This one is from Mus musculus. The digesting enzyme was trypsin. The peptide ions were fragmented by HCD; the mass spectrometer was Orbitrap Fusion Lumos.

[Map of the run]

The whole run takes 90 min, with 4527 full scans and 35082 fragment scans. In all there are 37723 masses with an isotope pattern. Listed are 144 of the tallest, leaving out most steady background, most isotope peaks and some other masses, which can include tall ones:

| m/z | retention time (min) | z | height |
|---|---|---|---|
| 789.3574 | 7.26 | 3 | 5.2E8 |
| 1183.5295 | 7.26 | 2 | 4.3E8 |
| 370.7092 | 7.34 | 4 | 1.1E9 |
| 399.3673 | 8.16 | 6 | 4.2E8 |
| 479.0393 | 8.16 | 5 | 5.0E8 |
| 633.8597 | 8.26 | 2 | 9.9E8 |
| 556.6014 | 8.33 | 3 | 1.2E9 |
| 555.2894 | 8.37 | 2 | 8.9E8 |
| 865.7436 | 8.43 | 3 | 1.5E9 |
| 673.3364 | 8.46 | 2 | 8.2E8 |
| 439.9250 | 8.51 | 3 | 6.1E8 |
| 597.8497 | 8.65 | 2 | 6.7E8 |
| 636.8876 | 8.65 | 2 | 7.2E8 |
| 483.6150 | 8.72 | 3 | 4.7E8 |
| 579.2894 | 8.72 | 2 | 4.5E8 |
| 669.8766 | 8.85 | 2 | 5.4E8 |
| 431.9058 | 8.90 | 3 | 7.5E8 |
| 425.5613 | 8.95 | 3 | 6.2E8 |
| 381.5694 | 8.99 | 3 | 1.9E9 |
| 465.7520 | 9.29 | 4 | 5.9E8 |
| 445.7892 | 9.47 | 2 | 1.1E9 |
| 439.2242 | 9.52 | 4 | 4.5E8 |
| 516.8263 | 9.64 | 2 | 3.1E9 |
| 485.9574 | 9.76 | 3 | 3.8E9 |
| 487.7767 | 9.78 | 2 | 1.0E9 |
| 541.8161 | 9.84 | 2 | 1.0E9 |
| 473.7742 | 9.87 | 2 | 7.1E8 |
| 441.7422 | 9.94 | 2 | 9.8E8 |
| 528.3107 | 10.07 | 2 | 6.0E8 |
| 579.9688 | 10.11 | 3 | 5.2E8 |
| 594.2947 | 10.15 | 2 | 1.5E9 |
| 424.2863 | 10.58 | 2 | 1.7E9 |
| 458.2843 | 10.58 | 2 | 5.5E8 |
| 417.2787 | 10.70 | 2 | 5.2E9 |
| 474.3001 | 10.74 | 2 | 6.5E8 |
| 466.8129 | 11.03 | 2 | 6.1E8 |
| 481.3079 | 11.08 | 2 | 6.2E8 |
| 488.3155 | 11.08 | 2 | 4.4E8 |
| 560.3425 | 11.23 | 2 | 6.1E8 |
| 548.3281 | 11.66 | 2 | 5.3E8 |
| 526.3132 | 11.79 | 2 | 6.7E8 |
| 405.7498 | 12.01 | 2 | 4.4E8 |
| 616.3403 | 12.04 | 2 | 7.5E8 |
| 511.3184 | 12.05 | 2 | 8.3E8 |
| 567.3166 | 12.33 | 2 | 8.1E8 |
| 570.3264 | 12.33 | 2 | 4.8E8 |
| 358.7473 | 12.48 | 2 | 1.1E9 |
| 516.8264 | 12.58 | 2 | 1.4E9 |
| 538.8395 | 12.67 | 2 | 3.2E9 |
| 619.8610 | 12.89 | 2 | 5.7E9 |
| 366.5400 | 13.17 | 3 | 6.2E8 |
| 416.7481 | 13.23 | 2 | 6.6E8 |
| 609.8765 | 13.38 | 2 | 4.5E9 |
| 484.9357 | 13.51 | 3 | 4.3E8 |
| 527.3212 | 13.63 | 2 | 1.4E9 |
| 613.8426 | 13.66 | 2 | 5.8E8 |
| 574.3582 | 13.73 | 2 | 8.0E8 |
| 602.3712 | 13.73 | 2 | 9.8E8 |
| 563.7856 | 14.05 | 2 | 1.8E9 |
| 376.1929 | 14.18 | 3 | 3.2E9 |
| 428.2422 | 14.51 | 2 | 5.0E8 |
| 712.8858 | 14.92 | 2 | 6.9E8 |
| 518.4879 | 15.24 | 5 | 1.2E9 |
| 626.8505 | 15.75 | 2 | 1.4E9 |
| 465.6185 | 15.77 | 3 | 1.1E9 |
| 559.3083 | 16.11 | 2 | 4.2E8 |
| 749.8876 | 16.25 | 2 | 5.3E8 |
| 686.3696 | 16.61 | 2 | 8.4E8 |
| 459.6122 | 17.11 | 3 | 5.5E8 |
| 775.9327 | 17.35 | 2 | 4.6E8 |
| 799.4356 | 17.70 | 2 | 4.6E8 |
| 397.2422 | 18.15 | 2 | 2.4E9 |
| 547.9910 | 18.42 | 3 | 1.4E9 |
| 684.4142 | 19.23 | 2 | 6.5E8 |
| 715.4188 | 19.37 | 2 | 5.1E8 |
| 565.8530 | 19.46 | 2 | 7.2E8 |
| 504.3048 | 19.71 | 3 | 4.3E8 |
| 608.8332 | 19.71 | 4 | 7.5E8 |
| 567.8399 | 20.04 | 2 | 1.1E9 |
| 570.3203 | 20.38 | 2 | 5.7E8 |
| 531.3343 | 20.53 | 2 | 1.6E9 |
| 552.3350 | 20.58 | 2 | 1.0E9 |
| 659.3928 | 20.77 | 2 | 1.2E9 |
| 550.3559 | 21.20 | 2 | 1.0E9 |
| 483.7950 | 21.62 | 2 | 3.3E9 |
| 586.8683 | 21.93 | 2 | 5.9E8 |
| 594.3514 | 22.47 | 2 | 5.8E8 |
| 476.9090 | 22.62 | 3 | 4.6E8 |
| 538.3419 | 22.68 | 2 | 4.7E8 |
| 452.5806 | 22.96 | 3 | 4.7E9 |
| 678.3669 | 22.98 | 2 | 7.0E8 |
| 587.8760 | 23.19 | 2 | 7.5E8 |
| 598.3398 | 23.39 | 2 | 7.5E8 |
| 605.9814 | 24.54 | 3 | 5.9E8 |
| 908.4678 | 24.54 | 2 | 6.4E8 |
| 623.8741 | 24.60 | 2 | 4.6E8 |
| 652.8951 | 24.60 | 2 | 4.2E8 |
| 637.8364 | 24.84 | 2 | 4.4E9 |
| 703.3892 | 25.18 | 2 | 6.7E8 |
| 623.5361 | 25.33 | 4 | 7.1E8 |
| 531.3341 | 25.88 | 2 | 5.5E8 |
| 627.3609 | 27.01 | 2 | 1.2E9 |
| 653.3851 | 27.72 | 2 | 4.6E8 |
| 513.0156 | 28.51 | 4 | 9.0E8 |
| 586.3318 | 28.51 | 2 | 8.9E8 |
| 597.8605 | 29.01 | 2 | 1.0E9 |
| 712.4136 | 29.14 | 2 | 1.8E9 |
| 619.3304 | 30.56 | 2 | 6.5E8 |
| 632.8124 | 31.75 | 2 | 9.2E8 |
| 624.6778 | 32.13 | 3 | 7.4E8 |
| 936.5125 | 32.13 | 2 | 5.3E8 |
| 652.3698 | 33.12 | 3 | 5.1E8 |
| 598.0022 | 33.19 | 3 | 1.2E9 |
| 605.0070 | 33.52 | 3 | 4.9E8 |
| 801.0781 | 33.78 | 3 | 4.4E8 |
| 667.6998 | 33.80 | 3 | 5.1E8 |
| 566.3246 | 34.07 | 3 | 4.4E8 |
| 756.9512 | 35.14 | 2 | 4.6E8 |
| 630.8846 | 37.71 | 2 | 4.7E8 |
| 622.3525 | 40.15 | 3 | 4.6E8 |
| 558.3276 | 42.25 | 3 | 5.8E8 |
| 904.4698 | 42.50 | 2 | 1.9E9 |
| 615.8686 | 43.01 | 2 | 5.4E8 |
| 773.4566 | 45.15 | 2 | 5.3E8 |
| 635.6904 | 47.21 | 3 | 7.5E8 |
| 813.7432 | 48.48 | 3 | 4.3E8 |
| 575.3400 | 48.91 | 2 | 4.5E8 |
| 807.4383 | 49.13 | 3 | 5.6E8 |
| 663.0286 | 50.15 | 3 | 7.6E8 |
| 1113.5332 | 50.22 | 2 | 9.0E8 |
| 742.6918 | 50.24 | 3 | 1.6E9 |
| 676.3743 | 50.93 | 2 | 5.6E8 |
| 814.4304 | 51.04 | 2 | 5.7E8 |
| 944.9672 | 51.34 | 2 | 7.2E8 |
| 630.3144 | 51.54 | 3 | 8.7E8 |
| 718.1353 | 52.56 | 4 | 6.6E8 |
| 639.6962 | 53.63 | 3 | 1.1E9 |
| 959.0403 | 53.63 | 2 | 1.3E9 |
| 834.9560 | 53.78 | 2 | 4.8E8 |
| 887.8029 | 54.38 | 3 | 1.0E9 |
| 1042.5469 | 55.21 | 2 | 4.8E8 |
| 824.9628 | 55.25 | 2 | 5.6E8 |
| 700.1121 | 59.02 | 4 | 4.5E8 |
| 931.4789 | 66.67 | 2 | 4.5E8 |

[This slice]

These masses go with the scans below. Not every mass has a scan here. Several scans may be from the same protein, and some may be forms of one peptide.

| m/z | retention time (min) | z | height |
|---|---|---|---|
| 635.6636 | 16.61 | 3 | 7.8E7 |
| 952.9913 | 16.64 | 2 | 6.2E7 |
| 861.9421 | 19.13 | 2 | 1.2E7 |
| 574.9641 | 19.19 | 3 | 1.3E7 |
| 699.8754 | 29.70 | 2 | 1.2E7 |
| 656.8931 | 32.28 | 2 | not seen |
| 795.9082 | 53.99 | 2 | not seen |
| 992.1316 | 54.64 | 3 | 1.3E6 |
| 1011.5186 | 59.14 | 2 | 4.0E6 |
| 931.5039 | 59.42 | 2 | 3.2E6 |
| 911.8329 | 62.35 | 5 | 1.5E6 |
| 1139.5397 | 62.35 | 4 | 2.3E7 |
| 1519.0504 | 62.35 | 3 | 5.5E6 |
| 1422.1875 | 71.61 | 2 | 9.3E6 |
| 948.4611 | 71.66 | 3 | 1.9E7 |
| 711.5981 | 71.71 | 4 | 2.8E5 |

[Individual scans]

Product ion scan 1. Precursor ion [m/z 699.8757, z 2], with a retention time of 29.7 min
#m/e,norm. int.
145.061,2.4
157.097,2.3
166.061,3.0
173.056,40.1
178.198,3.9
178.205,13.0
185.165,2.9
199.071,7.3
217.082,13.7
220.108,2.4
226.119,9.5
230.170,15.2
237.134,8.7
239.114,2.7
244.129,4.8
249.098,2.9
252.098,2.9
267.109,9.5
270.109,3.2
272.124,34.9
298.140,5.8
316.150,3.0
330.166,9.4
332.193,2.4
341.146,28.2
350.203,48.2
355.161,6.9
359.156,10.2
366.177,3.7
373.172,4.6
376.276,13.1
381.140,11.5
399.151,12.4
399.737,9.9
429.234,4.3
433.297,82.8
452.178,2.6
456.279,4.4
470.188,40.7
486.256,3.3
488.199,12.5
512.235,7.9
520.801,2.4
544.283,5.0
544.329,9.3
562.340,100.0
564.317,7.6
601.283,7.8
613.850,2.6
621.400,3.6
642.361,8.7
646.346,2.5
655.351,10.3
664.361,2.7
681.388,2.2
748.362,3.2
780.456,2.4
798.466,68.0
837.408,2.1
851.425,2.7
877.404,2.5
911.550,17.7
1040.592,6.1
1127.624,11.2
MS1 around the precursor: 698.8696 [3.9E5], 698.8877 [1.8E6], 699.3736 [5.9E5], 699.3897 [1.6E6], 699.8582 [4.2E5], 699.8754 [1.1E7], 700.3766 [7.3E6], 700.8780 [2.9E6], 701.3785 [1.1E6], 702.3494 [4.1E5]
Call: unknown

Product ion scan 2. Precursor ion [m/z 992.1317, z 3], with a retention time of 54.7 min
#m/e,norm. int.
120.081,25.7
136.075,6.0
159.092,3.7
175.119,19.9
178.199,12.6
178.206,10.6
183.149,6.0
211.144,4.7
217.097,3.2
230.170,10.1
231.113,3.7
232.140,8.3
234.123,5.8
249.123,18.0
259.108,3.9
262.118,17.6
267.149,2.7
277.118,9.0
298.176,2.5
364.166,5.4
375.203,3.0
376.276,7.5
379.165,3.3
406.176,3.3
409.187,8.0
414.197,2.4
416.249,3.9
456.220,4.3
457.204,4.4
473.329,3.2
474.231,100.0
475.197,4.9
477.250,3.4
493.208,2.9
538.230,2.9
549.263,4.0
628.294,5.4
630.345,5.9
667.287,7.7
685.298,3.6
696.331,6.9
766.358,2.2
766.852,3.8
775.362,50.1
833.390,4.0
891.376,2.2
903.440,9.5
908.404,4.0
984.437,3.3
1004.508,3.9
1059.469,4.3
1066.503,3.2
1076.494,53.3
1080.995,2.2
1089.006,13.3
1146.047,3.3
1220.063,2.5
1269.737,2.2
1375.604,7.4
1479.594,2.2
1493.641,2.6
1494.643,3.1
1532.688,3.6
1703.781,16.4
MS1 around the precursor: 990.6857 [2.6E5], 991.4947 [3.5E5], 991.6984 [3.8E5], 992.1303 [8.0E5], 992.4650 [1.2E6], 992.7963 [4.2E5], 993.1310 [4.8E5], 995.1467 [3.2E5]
Call: EFFNFLPLSSQDPAPIREC(cam)HDPSDR
Estimated probability: 0.90
Marked peaks:
* 175.119 = y1
* 474.231 = y4
* 775.362 = y13++
* 1089.006 = y19++
* 277.118 = b2
* 538.230 = b4
* 685.298 = b5
* 456.220 = y4-H2O
* 457.204 = y4-NH3
* 1532.688 = y13-NH3
* 766.358 = y13-H2O++
* 766.852 = y13-NH3++
* 259.108 = b2-H2O
* 406.176 = b3-H2O
* 667.287 = b5-H2O
* 249.123 = a2
* 183.149 = int LP-CO
* 211.144 = int LP
* 234.123 = int FN-CO
* 262.118 = int FN
* 298.176 = int PLS
* 375.203 = int NFL
* 409.187 = int FFN
* 628.294 = int PLSSQD
* 120.081 = F immonium

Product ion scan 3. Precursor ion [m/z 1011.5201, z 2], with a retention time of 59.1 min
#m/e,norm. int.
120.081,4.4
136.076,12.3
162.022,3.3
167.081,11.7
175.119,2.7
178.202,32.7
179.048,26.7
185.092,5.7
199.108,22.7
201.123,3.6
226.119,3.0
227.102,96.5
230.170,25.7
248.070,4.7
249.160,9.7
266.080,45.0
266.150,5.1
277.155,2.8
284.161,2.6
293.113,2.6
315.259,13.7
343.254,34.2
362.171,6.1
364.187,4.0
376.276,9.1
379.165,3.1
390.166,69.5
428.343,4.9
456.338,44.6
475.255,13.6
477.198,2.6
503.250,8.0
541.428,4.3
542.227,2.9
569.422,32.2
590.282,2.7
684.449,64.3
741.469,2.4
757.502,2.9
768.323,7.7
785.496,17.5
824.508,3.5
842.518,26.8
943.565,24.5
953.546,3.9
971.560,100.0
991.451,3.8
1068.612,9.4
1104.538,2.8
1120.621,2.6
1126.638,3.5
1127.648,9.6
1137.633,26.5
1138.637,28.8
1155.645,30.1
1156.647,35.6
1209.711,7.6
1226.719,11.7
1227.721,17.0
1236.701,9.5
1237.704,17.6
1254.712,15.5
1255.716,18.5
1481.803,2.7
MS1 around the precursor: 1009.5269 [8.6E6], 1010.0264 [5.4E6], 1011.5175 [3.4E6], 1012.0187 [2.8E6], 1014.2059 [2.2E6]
Call: (tmt)-ILIDTGEPSVPEYISC(cam)
Estimated probability: 0.99
Marked peaks:
* 179.048 = y1
* 266.080 = y2
* 379.165 = y3
* 542.227 = y4
* 768.323 = y6
* 343.254 = b1
* 456.338 = b2
* 569.422 = b3
* 684.449 = b4
* 785.496 = b5
* 842.518 = b6
* 971.560 = b7
* 1068.612 = b8
* 1155.645 = b9
* 1254.712 = b10
* 248.070 = y2-H2O
* 824.508 = b6-H2O
* 953.546 = b7-H2O
* 1137.633 = b9-H2O
* 1236.701 = b10-H2O
* 315.259 = a1
* 428.343 = a2
* 541.428 = a3
* 757.502 = a5
* 943.565 = a7
* 1127.648 = a9
* 1226.719 = a10
* 167.081 = int PS-H2O
* 185.092 = int PS
* 199.108 = int EP-CO
* 201.123 = int IS
* 227.102 = int EP
* 249.160 = int YI-CO
* 266.150 = int PSV-H2O
* 277.155 = int YI
* 284.161 = int PSV
* 293.113 = int EY
* 364.187 = int YIS
* 390.166 = int PEY
* 503.250 = int PEYI
* 590.282 = int PEYIS
* 136.076 = Y immonium
* 230.170 = whole tag
* 1138.637 = b9-H2O isotope
* 1156.647 = b9 isotope
* 1227.721 = a10 isotope
* 1255.716 = b10 isotope

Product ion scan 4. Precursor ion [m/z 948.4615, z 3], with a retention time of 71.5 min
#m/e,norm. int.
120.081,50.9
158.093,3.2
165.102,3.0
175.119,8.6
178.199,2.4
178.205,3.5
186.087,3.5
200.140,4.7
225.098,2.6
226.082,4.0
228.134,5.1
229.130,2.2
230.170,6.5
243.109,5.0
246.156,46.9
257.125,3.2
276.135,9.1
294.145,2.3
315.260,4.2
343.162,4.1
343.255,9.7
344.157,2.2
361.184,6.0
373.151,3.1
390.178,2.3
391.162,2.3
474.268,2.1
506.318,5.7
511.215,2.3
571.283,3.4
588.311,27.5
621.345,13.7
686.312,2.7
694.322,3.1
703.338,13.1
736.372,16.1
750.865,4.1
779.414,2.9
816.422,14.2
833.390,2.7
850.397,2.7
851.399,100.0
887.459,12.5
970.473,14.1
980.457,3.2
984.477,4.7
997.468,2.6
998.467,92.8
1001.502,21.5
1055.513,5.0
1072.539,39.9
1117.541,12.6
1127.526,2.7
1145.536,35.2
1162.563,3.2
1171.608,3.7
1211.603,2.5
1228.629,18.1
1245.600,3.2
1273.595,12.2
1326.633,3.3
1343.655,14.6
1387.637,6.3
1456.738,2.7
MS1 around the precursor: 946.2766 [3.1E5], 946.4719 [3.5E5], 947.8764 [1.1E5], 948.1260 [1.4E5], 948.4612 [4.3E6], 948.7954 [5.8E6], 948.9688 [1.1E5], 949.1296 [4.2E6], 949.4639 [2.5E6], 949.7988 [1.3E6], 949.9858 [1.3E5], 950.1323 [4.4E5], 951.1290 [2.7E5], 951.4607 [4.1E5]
Call: (tmt)-IYDDDFFQNLDGVANALDNIDAR
Estimated probability: 0.99
Marked peaks:
* 175.119 = y1
* 246.156 = y2
* 361.184 = y3
* 474.268 = y4
* 588.311 = y5
* 703.338 = y6
* 816.422 = y7
* 887.459 = y8
* 1001.502 = y9
* 1072.539 = y10
* 1171.608 = y11
* 1228.629 = y12
* 1343.655 = y13
* 1456.738 = y14
* 343.255 = b1
* 506.318 = b2
* 621.345 = b3
* 736.372 = b4
* 851.399 = b5
* 998.467 = b6
* 1145.536 = b7
* 1273.595 = b8
* 1387.637 = b9
* 158.093 = y1-NH3
* 229.130 = y2-NH3
* 344.157 = y3-NH3
* 571.283 = y5-NH3
* 686.312 = y6-NH3
* 984.477 = y9-NH3
* 1055.513 = y10-NH3
* 1211.603 = y12-NH3
* 1326.633 = y13-NH3
* 833.390 = b5-H2O
* 980.457 = b6-H2O
* 1127.526 = b7-H2O
* 315.260 = a1
* 970.473 = a6
* 1117.541 = a7
* 1245.600 = a8
* 186.087 = int AN
* 200.140 = int NL-CO
* 228.134 = int NL
* 243.109 = int QN
* 257.125 = int ANA
* 276.135 = int FQ
* 343.162 = int NLD
* 390.178 = int FQN
* 120.081 = F immonium
* 230.170 = whole tag

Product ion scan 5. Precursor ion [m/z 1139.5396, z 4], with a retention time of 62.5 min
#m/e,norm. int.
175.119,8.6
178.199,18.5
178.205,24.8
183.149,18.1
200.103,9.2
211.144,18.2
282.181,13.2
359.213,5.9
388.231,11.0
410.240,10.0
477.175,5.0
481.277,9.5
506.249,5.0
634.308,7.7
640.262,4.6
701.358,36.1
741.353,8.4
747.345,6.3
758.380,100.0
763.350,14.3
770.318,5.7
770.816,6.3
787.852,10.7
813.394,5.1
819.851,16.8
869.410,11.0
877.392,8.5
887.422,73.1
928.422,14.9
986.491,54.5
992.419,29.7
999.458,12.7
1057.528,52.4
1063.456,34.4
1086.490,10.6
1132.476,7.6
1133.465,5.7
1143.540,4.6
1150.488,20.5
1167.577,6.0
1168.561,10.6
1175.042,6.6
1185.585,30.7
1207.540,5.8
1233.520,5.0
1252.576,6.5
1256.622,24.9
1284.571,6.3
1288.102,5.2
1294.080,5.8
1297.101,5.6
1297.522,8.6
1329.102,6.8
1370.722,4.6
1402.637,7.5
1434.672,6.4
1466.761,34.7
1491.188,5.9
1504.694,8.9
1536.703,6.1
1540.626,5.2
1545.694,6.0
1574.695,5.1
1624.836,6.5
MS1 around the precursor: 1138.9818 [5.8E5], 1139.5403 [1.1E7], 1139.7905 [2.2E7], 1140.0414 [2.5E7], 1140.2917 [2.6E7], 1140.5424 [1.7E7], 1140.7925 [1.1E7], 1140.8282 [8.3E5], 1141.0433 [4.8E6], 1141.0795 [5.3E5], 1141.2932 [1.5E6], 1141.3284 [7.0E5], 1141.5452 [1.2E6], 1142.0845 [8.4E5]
Call: (tmt)-EM(ox)QENDASM(ox)QNVVFDYLHATAFQGTPLAQAVEGPSENVR
Estimated probability: 0.99
Marked peaks:
* 175.119 = y1
* 388.231 = y3
* 701.358 = y6
* 758.380 = y7
* 887.422 = y8
* 986.491 = y9
* 1057.528 = y10
* 1185.585 = y11
* 1256.622 = y12
* 1466.761 = y14
* 1624.836 = y16
* 359.213 = b1
* 506.249 = b2
* 634.308 = b3
* 763.350 = b4
* 877.392 = b5
* 992.419 = b6
* 1063.456 = b7
* 1150.488 = b8
* 1297.522 = b9
* 741.353 = y7-NH3
* 869.410 = y8-H2O
* 1167.577 = y11-H2O
* 1168.561 = y11-NH3
* 813.394 = b5-CH4SO
* 928.422 = b6-CH4SO
* 999.458 = b7-CH4SO
* 1086.490 = b8-CH4SO
* 1132.476 = b8-H2O
* 1133.465 = b8-NH3
* 1233.520 = b9-CH4SO
* 1574.695 = b12-CH4SO
* 1284.571 = b20-NH3++
* 183.149 = int PL-CO
* 200.103 = int AQ
* 211.144 = int PL
* 282.181 = int PLA
* 410.240 = int PLAQ
* 477.175 = int SM(ox)QN
* 481.277 = int PLAQA

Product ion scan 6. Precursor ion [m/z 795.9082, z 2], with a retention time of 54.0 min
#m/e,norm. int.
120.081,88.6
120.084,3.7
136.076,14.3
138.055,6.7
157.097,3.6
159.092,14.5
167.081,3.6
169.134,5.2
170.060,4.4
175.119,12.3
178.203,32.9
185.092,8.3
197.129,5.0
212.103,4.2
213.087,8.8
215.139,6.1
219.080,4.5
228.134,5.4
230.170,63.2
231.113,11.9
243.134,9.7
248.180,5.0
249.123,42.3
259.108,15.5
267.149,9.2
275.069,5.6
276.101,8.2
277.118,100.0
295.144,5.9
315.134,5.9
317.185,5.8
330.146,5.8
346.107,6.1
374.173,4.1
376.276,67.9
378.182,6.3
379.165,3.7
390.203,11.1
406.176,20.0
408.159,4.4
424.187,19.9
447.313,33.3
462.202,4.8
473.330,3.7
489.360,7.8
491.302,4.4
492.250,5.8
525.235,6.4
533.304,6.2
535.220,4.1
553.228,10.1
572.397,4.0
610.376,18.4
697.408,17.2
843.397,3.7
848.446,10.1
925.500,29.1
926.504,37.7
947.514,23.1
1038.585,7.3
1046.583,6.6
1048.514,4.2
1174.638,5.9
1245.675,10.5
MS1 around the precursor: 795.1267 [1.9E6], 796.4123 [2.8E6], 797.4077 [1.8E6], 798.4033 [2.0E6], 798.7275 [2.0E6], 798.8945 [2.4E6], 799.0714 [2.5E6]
Call: EFFEIMPSYAK(tmt)
Estimated probability: 0.99
Marked peaks:
* 376.276 = y1
* 447.313 = y2
* 610.376 = y3
* 697.408 = y4
* 925.500 = y6
* 1038.585 = y7
* 277.118 = b2
* 424.187 = b3
* 553.228 = b4
* 259.108 = b2-H2O
* 406.176 = b3-H2O
* 535.220 = b4-H2O
* 249.123 = a2
* 525.235 = a4
* 157.097 = int PS-CO
* 167.081 = int PS-H2O
* 185.092 = int PS
* 215.139 = int EI-CO
* 243.134 = int EI
* 267.149 = int FF-CO
* 295.144 = int FF
* 374.173 = int EIM
* 390.203 = int FEI
* 120.081 = F immonium
* 136.076 = Y immonium
* 230.170 = whole tag

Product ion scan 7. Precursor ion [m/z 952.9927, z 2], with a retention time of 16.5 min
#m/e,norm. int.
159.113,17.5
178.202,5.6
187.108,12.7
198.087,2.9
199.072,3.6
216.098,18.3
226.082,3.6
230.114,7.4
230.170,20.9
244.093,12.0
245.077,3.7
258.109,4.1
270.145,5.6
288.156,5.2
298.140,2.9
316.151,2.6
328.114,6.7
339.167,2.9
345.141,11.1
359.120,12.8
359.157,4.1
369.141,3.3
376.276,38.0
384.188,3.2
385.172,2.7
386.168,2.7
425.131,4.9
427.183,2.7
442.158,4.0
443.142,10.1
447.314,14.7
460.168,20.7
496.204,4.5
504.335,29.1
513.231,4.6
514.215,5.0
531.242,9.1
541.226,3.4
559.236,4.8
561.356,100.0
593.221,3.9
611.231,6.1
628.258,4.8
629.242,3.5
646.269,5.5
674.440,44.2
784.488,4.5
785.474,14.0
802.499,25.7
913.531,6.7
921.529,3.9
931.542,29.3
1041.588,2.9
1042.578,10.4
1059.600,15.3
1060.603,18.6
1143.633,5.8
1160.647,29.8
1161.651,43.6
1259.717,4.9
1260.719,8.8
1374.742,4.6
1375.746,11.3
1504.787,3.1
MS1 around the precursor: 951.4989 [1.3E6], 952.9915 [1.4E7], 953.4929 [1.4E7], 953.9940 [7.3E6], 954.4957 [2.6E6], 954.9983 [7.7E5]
Call: SVTNEDVTQEQLGGAK(tmt)
Estimated probability: 0.99
Marked peaks:
* 376.276 = y1
* 447.314 = y2
* 504.335 = y3
* 561.356 = y4
* 674.440 = y5
* 802.499 = y6
* 931.542 = y7
* 1059.600 = y8
* 1160.647 = y9
* 1259.717 = y10
* 1374.742 = y11
* 187.108 = b2
* 288.156 = b3
* 531.242 = b5
* 646.269 = b6
* 785.474 = y6-NH3
* 913.531 = y7-H2O
* 1041.588 = y8-H2O
* 1042.578 = y8-NH3
* 270.145 = b3-H2O
* 384.188 = b4-H2O
* 385.172 = b4-NH3
* 513.231 = b5-H2O
* 514.215 = b5-NH3
* 628.258 = b6-H2O
* 629.242 = b6-NH3
* 159.113 = a2
* 198.087 = int TN-H2O
* 216.098 = int TN
* 226.082 = int NE-H2O
* 230.114 = int TQ
* 244.093 = int NE
* 245.077 = int ED
* 258.109 = int QE
* 298.140 = int DVT-H2O
* 316.151 = int DVT
* 345.141 = int TNE
* 359.120 = int NED
* 359.157 = int TQE
* 386.168 = int QEQ
* 460.168 = int TNED
* 230.170 = whole tag
* 1060.603 = y8 isotope

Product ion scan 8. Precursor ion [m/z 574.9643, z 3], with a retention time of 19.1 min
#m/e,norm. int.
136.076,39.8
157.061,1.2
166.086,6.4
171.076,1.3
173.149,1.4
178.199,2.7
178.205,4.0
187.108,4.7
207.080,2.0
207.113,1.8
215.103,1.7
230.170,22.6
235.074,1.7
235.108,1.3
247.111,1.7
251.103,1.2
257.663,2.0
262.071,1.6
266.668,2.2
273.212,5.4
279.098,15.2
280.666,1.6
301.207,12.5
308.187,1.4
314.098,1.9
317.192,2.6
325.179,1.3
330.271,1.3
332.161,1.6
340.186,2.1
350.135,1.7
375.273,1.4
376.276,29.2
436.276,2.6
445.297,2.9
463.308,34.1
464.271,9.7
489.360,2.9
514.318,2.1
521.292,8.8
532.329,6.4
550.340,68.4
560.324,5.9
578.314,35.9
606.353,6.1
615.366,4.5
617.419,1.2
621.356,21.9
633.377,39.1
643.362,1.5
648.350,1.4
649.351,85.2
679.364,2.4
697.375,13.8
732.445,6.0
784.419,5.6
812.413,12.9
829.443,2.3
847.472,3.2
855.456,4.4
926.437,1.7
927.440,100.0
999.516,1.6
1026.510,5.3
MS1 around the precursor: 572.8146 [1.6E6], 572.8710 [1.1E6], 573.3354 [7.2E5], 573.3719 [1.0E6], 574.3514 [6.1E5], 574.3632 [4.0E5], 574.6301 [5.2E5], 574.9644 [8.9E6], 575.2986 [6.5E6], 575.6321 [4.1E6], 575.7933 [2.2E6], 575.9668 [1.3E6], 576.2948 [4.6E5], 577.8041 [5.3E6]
Call: (tmt)-AYGGAYDVM(ox)SSK(tmt)
Estimated probability: 0.99
Marked peaks:
* 376.276 = y1
* 463.308 = y2
* 550.340 = y3
* 697.375 = y4
* 301.207 = b1
* 464.271 = b2
* 521.292 = b3
* 578.314 = b4
* 649.351 = b5
* 812.413 = b6
* 927.440 = b7
* 1026.510 = b8
* 445.297 = y2-H2O
* 532.329 = y3-H2O
* 266.668 = y3-H2O++
* 633.377 = y4-CH4SO
* 679.364 = y4-H2O
* 340.186 = y4-H2O++
* 732.445 = y5-CH4SO
* 847.472 = y6-CH4SO
* 273.212 = a1
* 436.276 = a2
* 621.356 = a5
* 784.419 = a6
* 187.108 = int DV-CO
* 207.080 = int M(ox)S-CO
* 207.113 = int AY-CO
* 215.103 = int DV
* 235.074 = int M(ox)S
* 235.108 = int AY
* 247.111 = int VM(ox)
* 251.103 = int YD-CO
* 279.098 = int YD
* 350.135 = int AYD
* 136.076 = Y immonium
* 230.170 = whole tag

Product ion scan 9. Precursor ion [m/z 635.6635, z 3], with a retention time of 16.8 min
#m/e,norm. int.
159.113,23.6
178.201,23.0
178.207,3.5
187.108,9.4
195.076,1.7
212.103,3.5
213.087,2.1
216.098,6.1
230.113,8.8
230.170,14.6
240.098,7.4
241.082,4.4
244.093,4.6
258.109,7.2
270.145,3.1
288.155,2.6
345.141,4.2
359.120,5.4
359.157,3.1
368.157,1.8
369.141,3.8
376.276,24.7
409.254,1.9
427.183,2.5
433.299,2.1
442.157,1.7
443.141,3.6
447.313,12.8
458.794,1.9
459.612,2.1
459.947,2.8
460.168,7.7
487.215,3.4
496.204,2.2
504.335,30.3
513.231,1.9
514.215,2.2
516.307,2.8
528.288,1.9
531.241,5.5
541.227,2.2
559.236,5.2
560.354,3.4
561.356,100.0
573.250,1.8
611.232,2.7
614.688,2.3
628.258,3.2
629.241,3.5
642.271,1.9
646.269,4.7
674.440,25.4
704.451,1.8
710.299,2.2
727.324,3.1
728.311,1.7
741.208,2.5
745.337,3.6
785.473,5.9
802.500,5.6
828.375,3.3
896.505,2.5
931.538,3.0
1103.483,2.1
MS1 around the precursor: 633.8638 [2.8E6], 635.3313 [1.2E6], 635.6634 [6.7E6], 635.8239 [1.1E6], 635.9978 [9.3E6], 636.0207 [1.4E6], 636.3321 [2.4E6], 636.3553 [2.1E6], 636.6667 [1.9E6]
Same neutral mass as scan 7, in a different charge state and at about the same time. The peaks in common include scan 7's b6, y1, y2, y3, y4, y5, y6 and y7.
Call: SVTNEDVTQEQLGGAK(tmt)
Estimated probability: 0.99
Marked peaks:
* 376.276 = y1
* 447.313 = y2
* 504.335 = y3
* 561.356 = y4
* 674.440 = y5
* 802.500 = y6
* 931.538 = y7
* 187.108 = b2
* 288.155 = b3
* 531.241 = b5
* 646.269 = b6
* 745.337 = b7
* 1103.483 = b10
* 785.473 = y6-NH3
* 270.145 = b3-H2O
* 513.231 = b5-H2O
* 514.215 = b5-NH3
* 628.258 = b6-H2O
* 629.241 = b6-NH3
* 727.324 = b7-H2O
* 728.311 = b7-NH3
* 828.375 = b8-H2O
* 159.113 = a2
* 212.103 = int TQ-H2O
* 216.098 = int TN
* 230.113 = int TQ
* 240.098 = int QE-H2O
* 244.093 = int NE
* 258.109 = int QE
* 345.141 = int TNE
* 359.120 = int NED
* 359.157 = int TQE
* 460.168 = int TNED
* 487.215 = int TQEQ
* 230.170 = whole tag

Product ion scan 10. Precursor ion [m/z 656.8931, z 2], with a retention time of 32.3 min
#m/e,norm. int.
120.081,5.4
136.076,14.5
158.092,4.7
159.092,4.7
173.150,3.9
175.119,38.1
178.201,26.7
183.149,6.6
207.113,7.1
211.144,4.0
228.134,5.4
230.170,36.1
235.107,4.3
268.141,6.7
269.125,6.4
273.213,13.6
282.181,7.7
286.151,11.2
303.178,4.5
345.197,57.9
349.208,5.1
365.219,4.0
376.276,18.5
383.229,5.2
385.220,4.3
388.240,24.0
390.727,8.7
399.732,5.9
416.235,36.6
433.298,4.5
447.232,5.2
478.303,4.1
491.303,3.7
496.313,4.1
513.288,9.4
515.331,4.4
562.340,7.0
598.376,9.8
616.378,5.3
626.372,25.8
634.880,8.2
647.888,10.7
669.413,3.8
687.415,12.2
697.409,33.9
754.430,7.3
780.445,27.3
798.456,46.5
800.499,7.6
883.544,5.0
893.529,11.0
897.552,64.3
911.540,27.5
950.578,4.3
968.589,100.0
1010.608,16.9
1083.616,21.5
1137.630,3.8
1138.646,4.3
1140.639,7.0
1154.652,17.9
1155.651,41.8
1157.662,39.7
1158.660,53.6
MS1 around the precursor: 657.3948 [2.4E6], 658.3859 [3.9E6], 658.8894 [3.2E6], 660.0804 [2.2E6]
Call: (tmt)-DAPIATLVQR
Estimated probability: 0.99
Marked peaks:
* 175.119 = y1
* 303.178 = y2
* 515.331 = y4
* 616.378 = y5
* 687.415 = y6
* 800.499 = y7
* 897.552 = y8
* 968.589 = y9
* 345.197 = b1
* 416.235 = b2
* 513.288 = b3
* 626.372 = b4
* 697.409 = b5
* 798.456 = b6
* 911.540 = b7
* 1010.608 = b8
* 158.092 = y1-NH3
* 286.151 = y2-NH3
* 385.220 = y3-NH3
* 950.578 = y9-H2O
* 780.445 = b6-H2O
* 893.529 = b7-H2O
* 388.240 = a2
* 598.376 = a4
* 669.413 = a5
* 883.544 = a7
* 647.888 = precursor-H2O++
* 183.149 = int PI-CO
* 211.144 = int PI
* 228.134 = int VQ
* 282.181 = int API
* 383.229 = int PIAT
* 496.313 = int PIATL
* 230.170 = whole tag

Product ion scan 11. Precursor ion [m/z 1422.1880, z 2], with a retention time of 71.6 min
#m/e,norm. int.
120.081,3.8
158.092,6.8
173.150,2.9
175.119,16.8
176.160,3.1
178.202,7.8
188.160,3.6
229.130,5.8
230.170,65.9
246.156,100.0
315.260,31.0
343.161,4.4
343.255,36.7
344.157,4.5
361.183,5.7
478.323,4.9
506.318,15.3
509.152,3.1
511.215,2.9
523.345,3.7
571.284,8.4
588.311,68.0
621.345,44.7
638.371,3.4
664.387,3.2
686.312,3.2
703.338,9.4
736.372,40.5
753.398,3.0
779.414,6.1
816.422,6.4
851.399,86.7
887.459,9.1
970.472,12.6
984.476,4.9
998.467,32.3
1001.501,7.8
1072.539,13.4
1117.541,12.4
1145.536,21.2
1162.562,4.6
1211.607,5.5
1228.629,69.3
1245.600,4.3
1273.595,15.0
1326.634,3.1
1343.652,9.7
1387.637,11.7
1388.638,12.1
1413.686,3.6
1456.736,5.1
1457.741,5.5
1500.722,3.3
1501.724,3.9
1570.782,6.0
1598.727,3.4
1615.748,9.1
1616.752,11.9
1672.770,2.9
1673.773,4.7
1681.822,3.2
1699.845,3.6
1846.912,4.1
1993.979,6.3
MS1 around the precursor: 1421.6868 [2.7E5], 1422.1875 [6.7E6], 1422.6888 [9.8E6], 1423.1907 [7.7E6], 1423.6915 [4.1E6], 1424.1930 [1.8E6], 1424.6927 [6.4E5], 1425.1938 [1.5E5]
The same neutral mass as scan 4, at another charge and at about the same time. Shared peaks include scan 4's y6, y7, y8, y9, y10, y12, y13 and y14.
Call: (tmt)-IYDDDFFQNLDGVANALDNIDAR
Estimated probability: 0.99
Marked peaks:
* 175.119 = y1
* 246.156 = y2
* 361.183 = y3
* 588.311 = y5
* 703.338 = y6
* 816.422 = y7
* 887.459 = y8
* 1001.501 = y9
* 1072.539 = y10
* 1228.629 = y12
* 1343.652 = y13
* 1456.736 = y14
* 1570.782 = y15
* 343.255 = b1
* 506.318 = b2
* 621.345 = b3
* 736.372 = b4
* 851.399 = b5
* 998.467 = b6
* 1145.536 = b7
* 1273.595 = b8
* 1387.637 = b9
* 1500.722 = b10
* 1615.748 = b11
* 1672.770 = b12
* 158.092 = y1-NH3
* 229.130 = y2-NH3
* 344.157 = y3-NH3
* 571.284 = y5-NH3
* 686.312 = y6-NH3
* 984.476 = y9-NH3
* 1211.607 = y12-NH3
* 1326.634 = y13-NH3
* 1681.822 = y16-NH3
* 1598.727 = b11-NH3
* 315.260 = a1
* 478.323 = a2
* 970.472 = a6
* 1117.541 = a7
* 1245.600 = a8
* 1413.686 = precursor-NH3++
* 343.161 = int NLD
* 509.152 = int YDDD
* 120.081 = F immonium
* 230.170 = whole tag
* 1388.638 = b9 isotope
* 1457.741 = y14 isotope
* 1501.724 = b10 isotope
* 1616.752 = b11 isotope
* 1673.773 = b12 isotope

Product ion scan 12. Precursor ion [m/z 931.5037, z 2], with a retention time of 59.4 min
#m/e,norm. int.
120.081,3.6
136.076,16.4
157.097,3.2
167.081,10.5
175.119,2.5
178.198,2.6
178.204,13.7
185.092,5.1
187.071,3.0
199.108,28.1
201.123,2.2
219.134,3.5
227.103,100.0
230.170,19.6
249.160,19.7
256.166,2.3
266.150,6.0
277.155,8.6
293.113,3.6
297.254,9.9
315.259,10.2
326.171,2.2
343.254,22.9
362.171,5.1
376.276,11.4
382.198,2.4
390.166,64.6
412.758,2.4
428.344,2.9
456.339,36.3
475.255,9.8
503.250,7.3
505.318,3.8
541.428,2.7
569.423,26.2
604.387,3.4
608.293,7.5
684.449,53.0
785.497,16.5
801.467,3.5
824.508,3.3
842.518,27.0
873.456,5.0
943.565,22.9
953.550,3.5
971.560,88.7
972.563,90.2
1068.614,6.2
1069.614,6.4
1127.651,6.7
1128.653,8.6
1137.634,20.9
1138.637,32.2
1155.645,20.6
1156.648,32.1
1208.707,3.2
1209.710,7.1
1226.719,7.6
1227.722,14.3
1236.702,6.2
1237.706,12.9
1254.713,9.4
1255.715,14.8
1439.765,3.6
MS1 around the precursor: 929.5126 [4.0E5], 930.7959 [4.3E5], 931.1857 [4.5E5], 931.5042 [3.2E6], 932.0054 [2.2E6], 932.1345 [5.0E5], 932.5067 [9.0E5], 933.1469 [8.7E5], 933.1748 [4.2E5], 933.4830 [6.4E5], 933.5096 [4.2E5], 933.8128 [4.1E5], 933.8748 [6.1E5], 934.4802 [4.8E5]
Against scan 3, this peptide measures about 160.03 Da lighter. The peaks in common include scan 3's b3, b4, b5, b6, b7, b8, b9 and b10. Moved by the same mass: that scan's y3 to 219.134 (y2 here), y4 to 382.198 (y3 here), y6 to 608.293 (y5 here).
Call: (tmt)-ILIDTGEPSVPEYIS
Estimated probability: 0.99
Marked peaks:
* 219.134 = y2
* 382.198 = y3
* 608.293 = y5
* 343.254 = b1
* 456.339 = b2
* 569.423 = b3
* 684.449 = b4
* 785.497 = b5
* 842.518 = b6
* 971.560 = b7
* 1068.614 = b8
* 1155.645 = b9
* 1254.713 = b10
* 201.123 = y2-H2O
* 824.508 = b6-H2O
* 953.550 = b7-H2O
* 1137.634 = b9-H2O
* 1236.702 = b10-H2O
* 315.259 = a1
* 428.344 = a2
* 541.428 = a3
* 943.565 = a7
* 1127.651 = a9
* 1226.719 = a10
* 326.171 = int VPE
* 390.166 = int PEY
* 503.250 = int PEYI
* 136.076 = Y immonium
* 230.170 = whole tag
* 972.563 = b7 isotope
* 1069.614 = b8 isotope
* 1128.653 = a9 isotope

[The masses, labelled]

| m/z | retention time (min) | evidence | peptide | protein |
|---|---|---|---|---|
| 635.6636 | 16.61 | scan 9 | SVTNEDVTQEQLGGAK(tmt) | Pccb |
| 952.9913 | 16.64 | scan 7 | SVTNEDVTQEQLGGAK(tmt) | Pccb |
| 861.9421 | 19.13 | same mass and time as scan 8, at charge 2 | (tmt)-AYGGAYDVM(ox)SSK(tmt) | Pccb |
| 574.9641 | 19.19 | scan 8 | (tmt)-AYGGAYDVM(ox)SSK(tmt) | Pccb |
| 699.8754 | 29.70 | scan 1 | unknown | - |
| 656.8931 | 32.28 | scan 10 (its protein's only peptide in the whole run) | (tmt)-DAPIATLVQR | Rex1bd (rests on one peptide) |
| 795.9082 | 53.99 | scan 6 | EFFEIMPSYAK(tmt) | Pccb |
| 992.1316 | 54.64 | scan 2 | EFFNFLPLSSQDPAPIREC(cam)HDPSDR | Pccb |
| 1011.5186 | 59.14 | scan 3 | (tmt)-ILIDTGEPSVPEYISC(cam) | Lactb2 |
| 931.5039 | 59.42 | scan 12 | (tmt)-ILIDTGEPSVPEYIS | Lactb2 |
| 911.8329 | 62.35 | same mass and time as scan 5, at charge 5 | (tmt)-EM(ox)QENDASM(ox)QNVVFDYLHATAFQGTPLAQAVEGPSENVR | Uqcrc1 |
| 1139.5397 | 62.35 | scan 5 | (tmt)-EM(ox)QENDASM(ox)QNVVFDYLHATAFQGTPLAQAVEGPSENVR | Uqcrc1 |
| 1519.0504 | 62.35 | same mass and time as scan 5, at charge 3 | (tmt)-EM(ox)QENDASM(ox)QNVVFDYLHATAFQGTPLAQAVEGPSENVR | Uqcrc1 |
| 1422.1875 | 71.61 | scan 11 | (tmt)-IYDDDFFQNLDGVANALDNIDAR | Uba1 |
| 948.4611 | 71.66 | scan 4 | (tmt)-IYDDDFFQNLDGVANALDNIDAR | Uba1 |
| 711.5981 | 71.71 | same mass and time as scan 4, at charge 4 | (tmt)-IYDDDFFQNLDGVANALDNIDAR | Uba1 |

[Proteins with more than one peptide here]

- Scans 2, 6, 7, 8 and 9: 4 peptides of Propionyl-CoA carboxylase beta chain, mitochondrial (Pccb, Q99MN9). These scans cover residues 235-250, 275-299, 330-340 and 436-447 of its 541 residues.
- Scans 3 and 12: 2 peptides of Endoribonuclease LACTB2 (Lactb2, Q99KR3). These scans cover residues 43-58 of its 288 residues.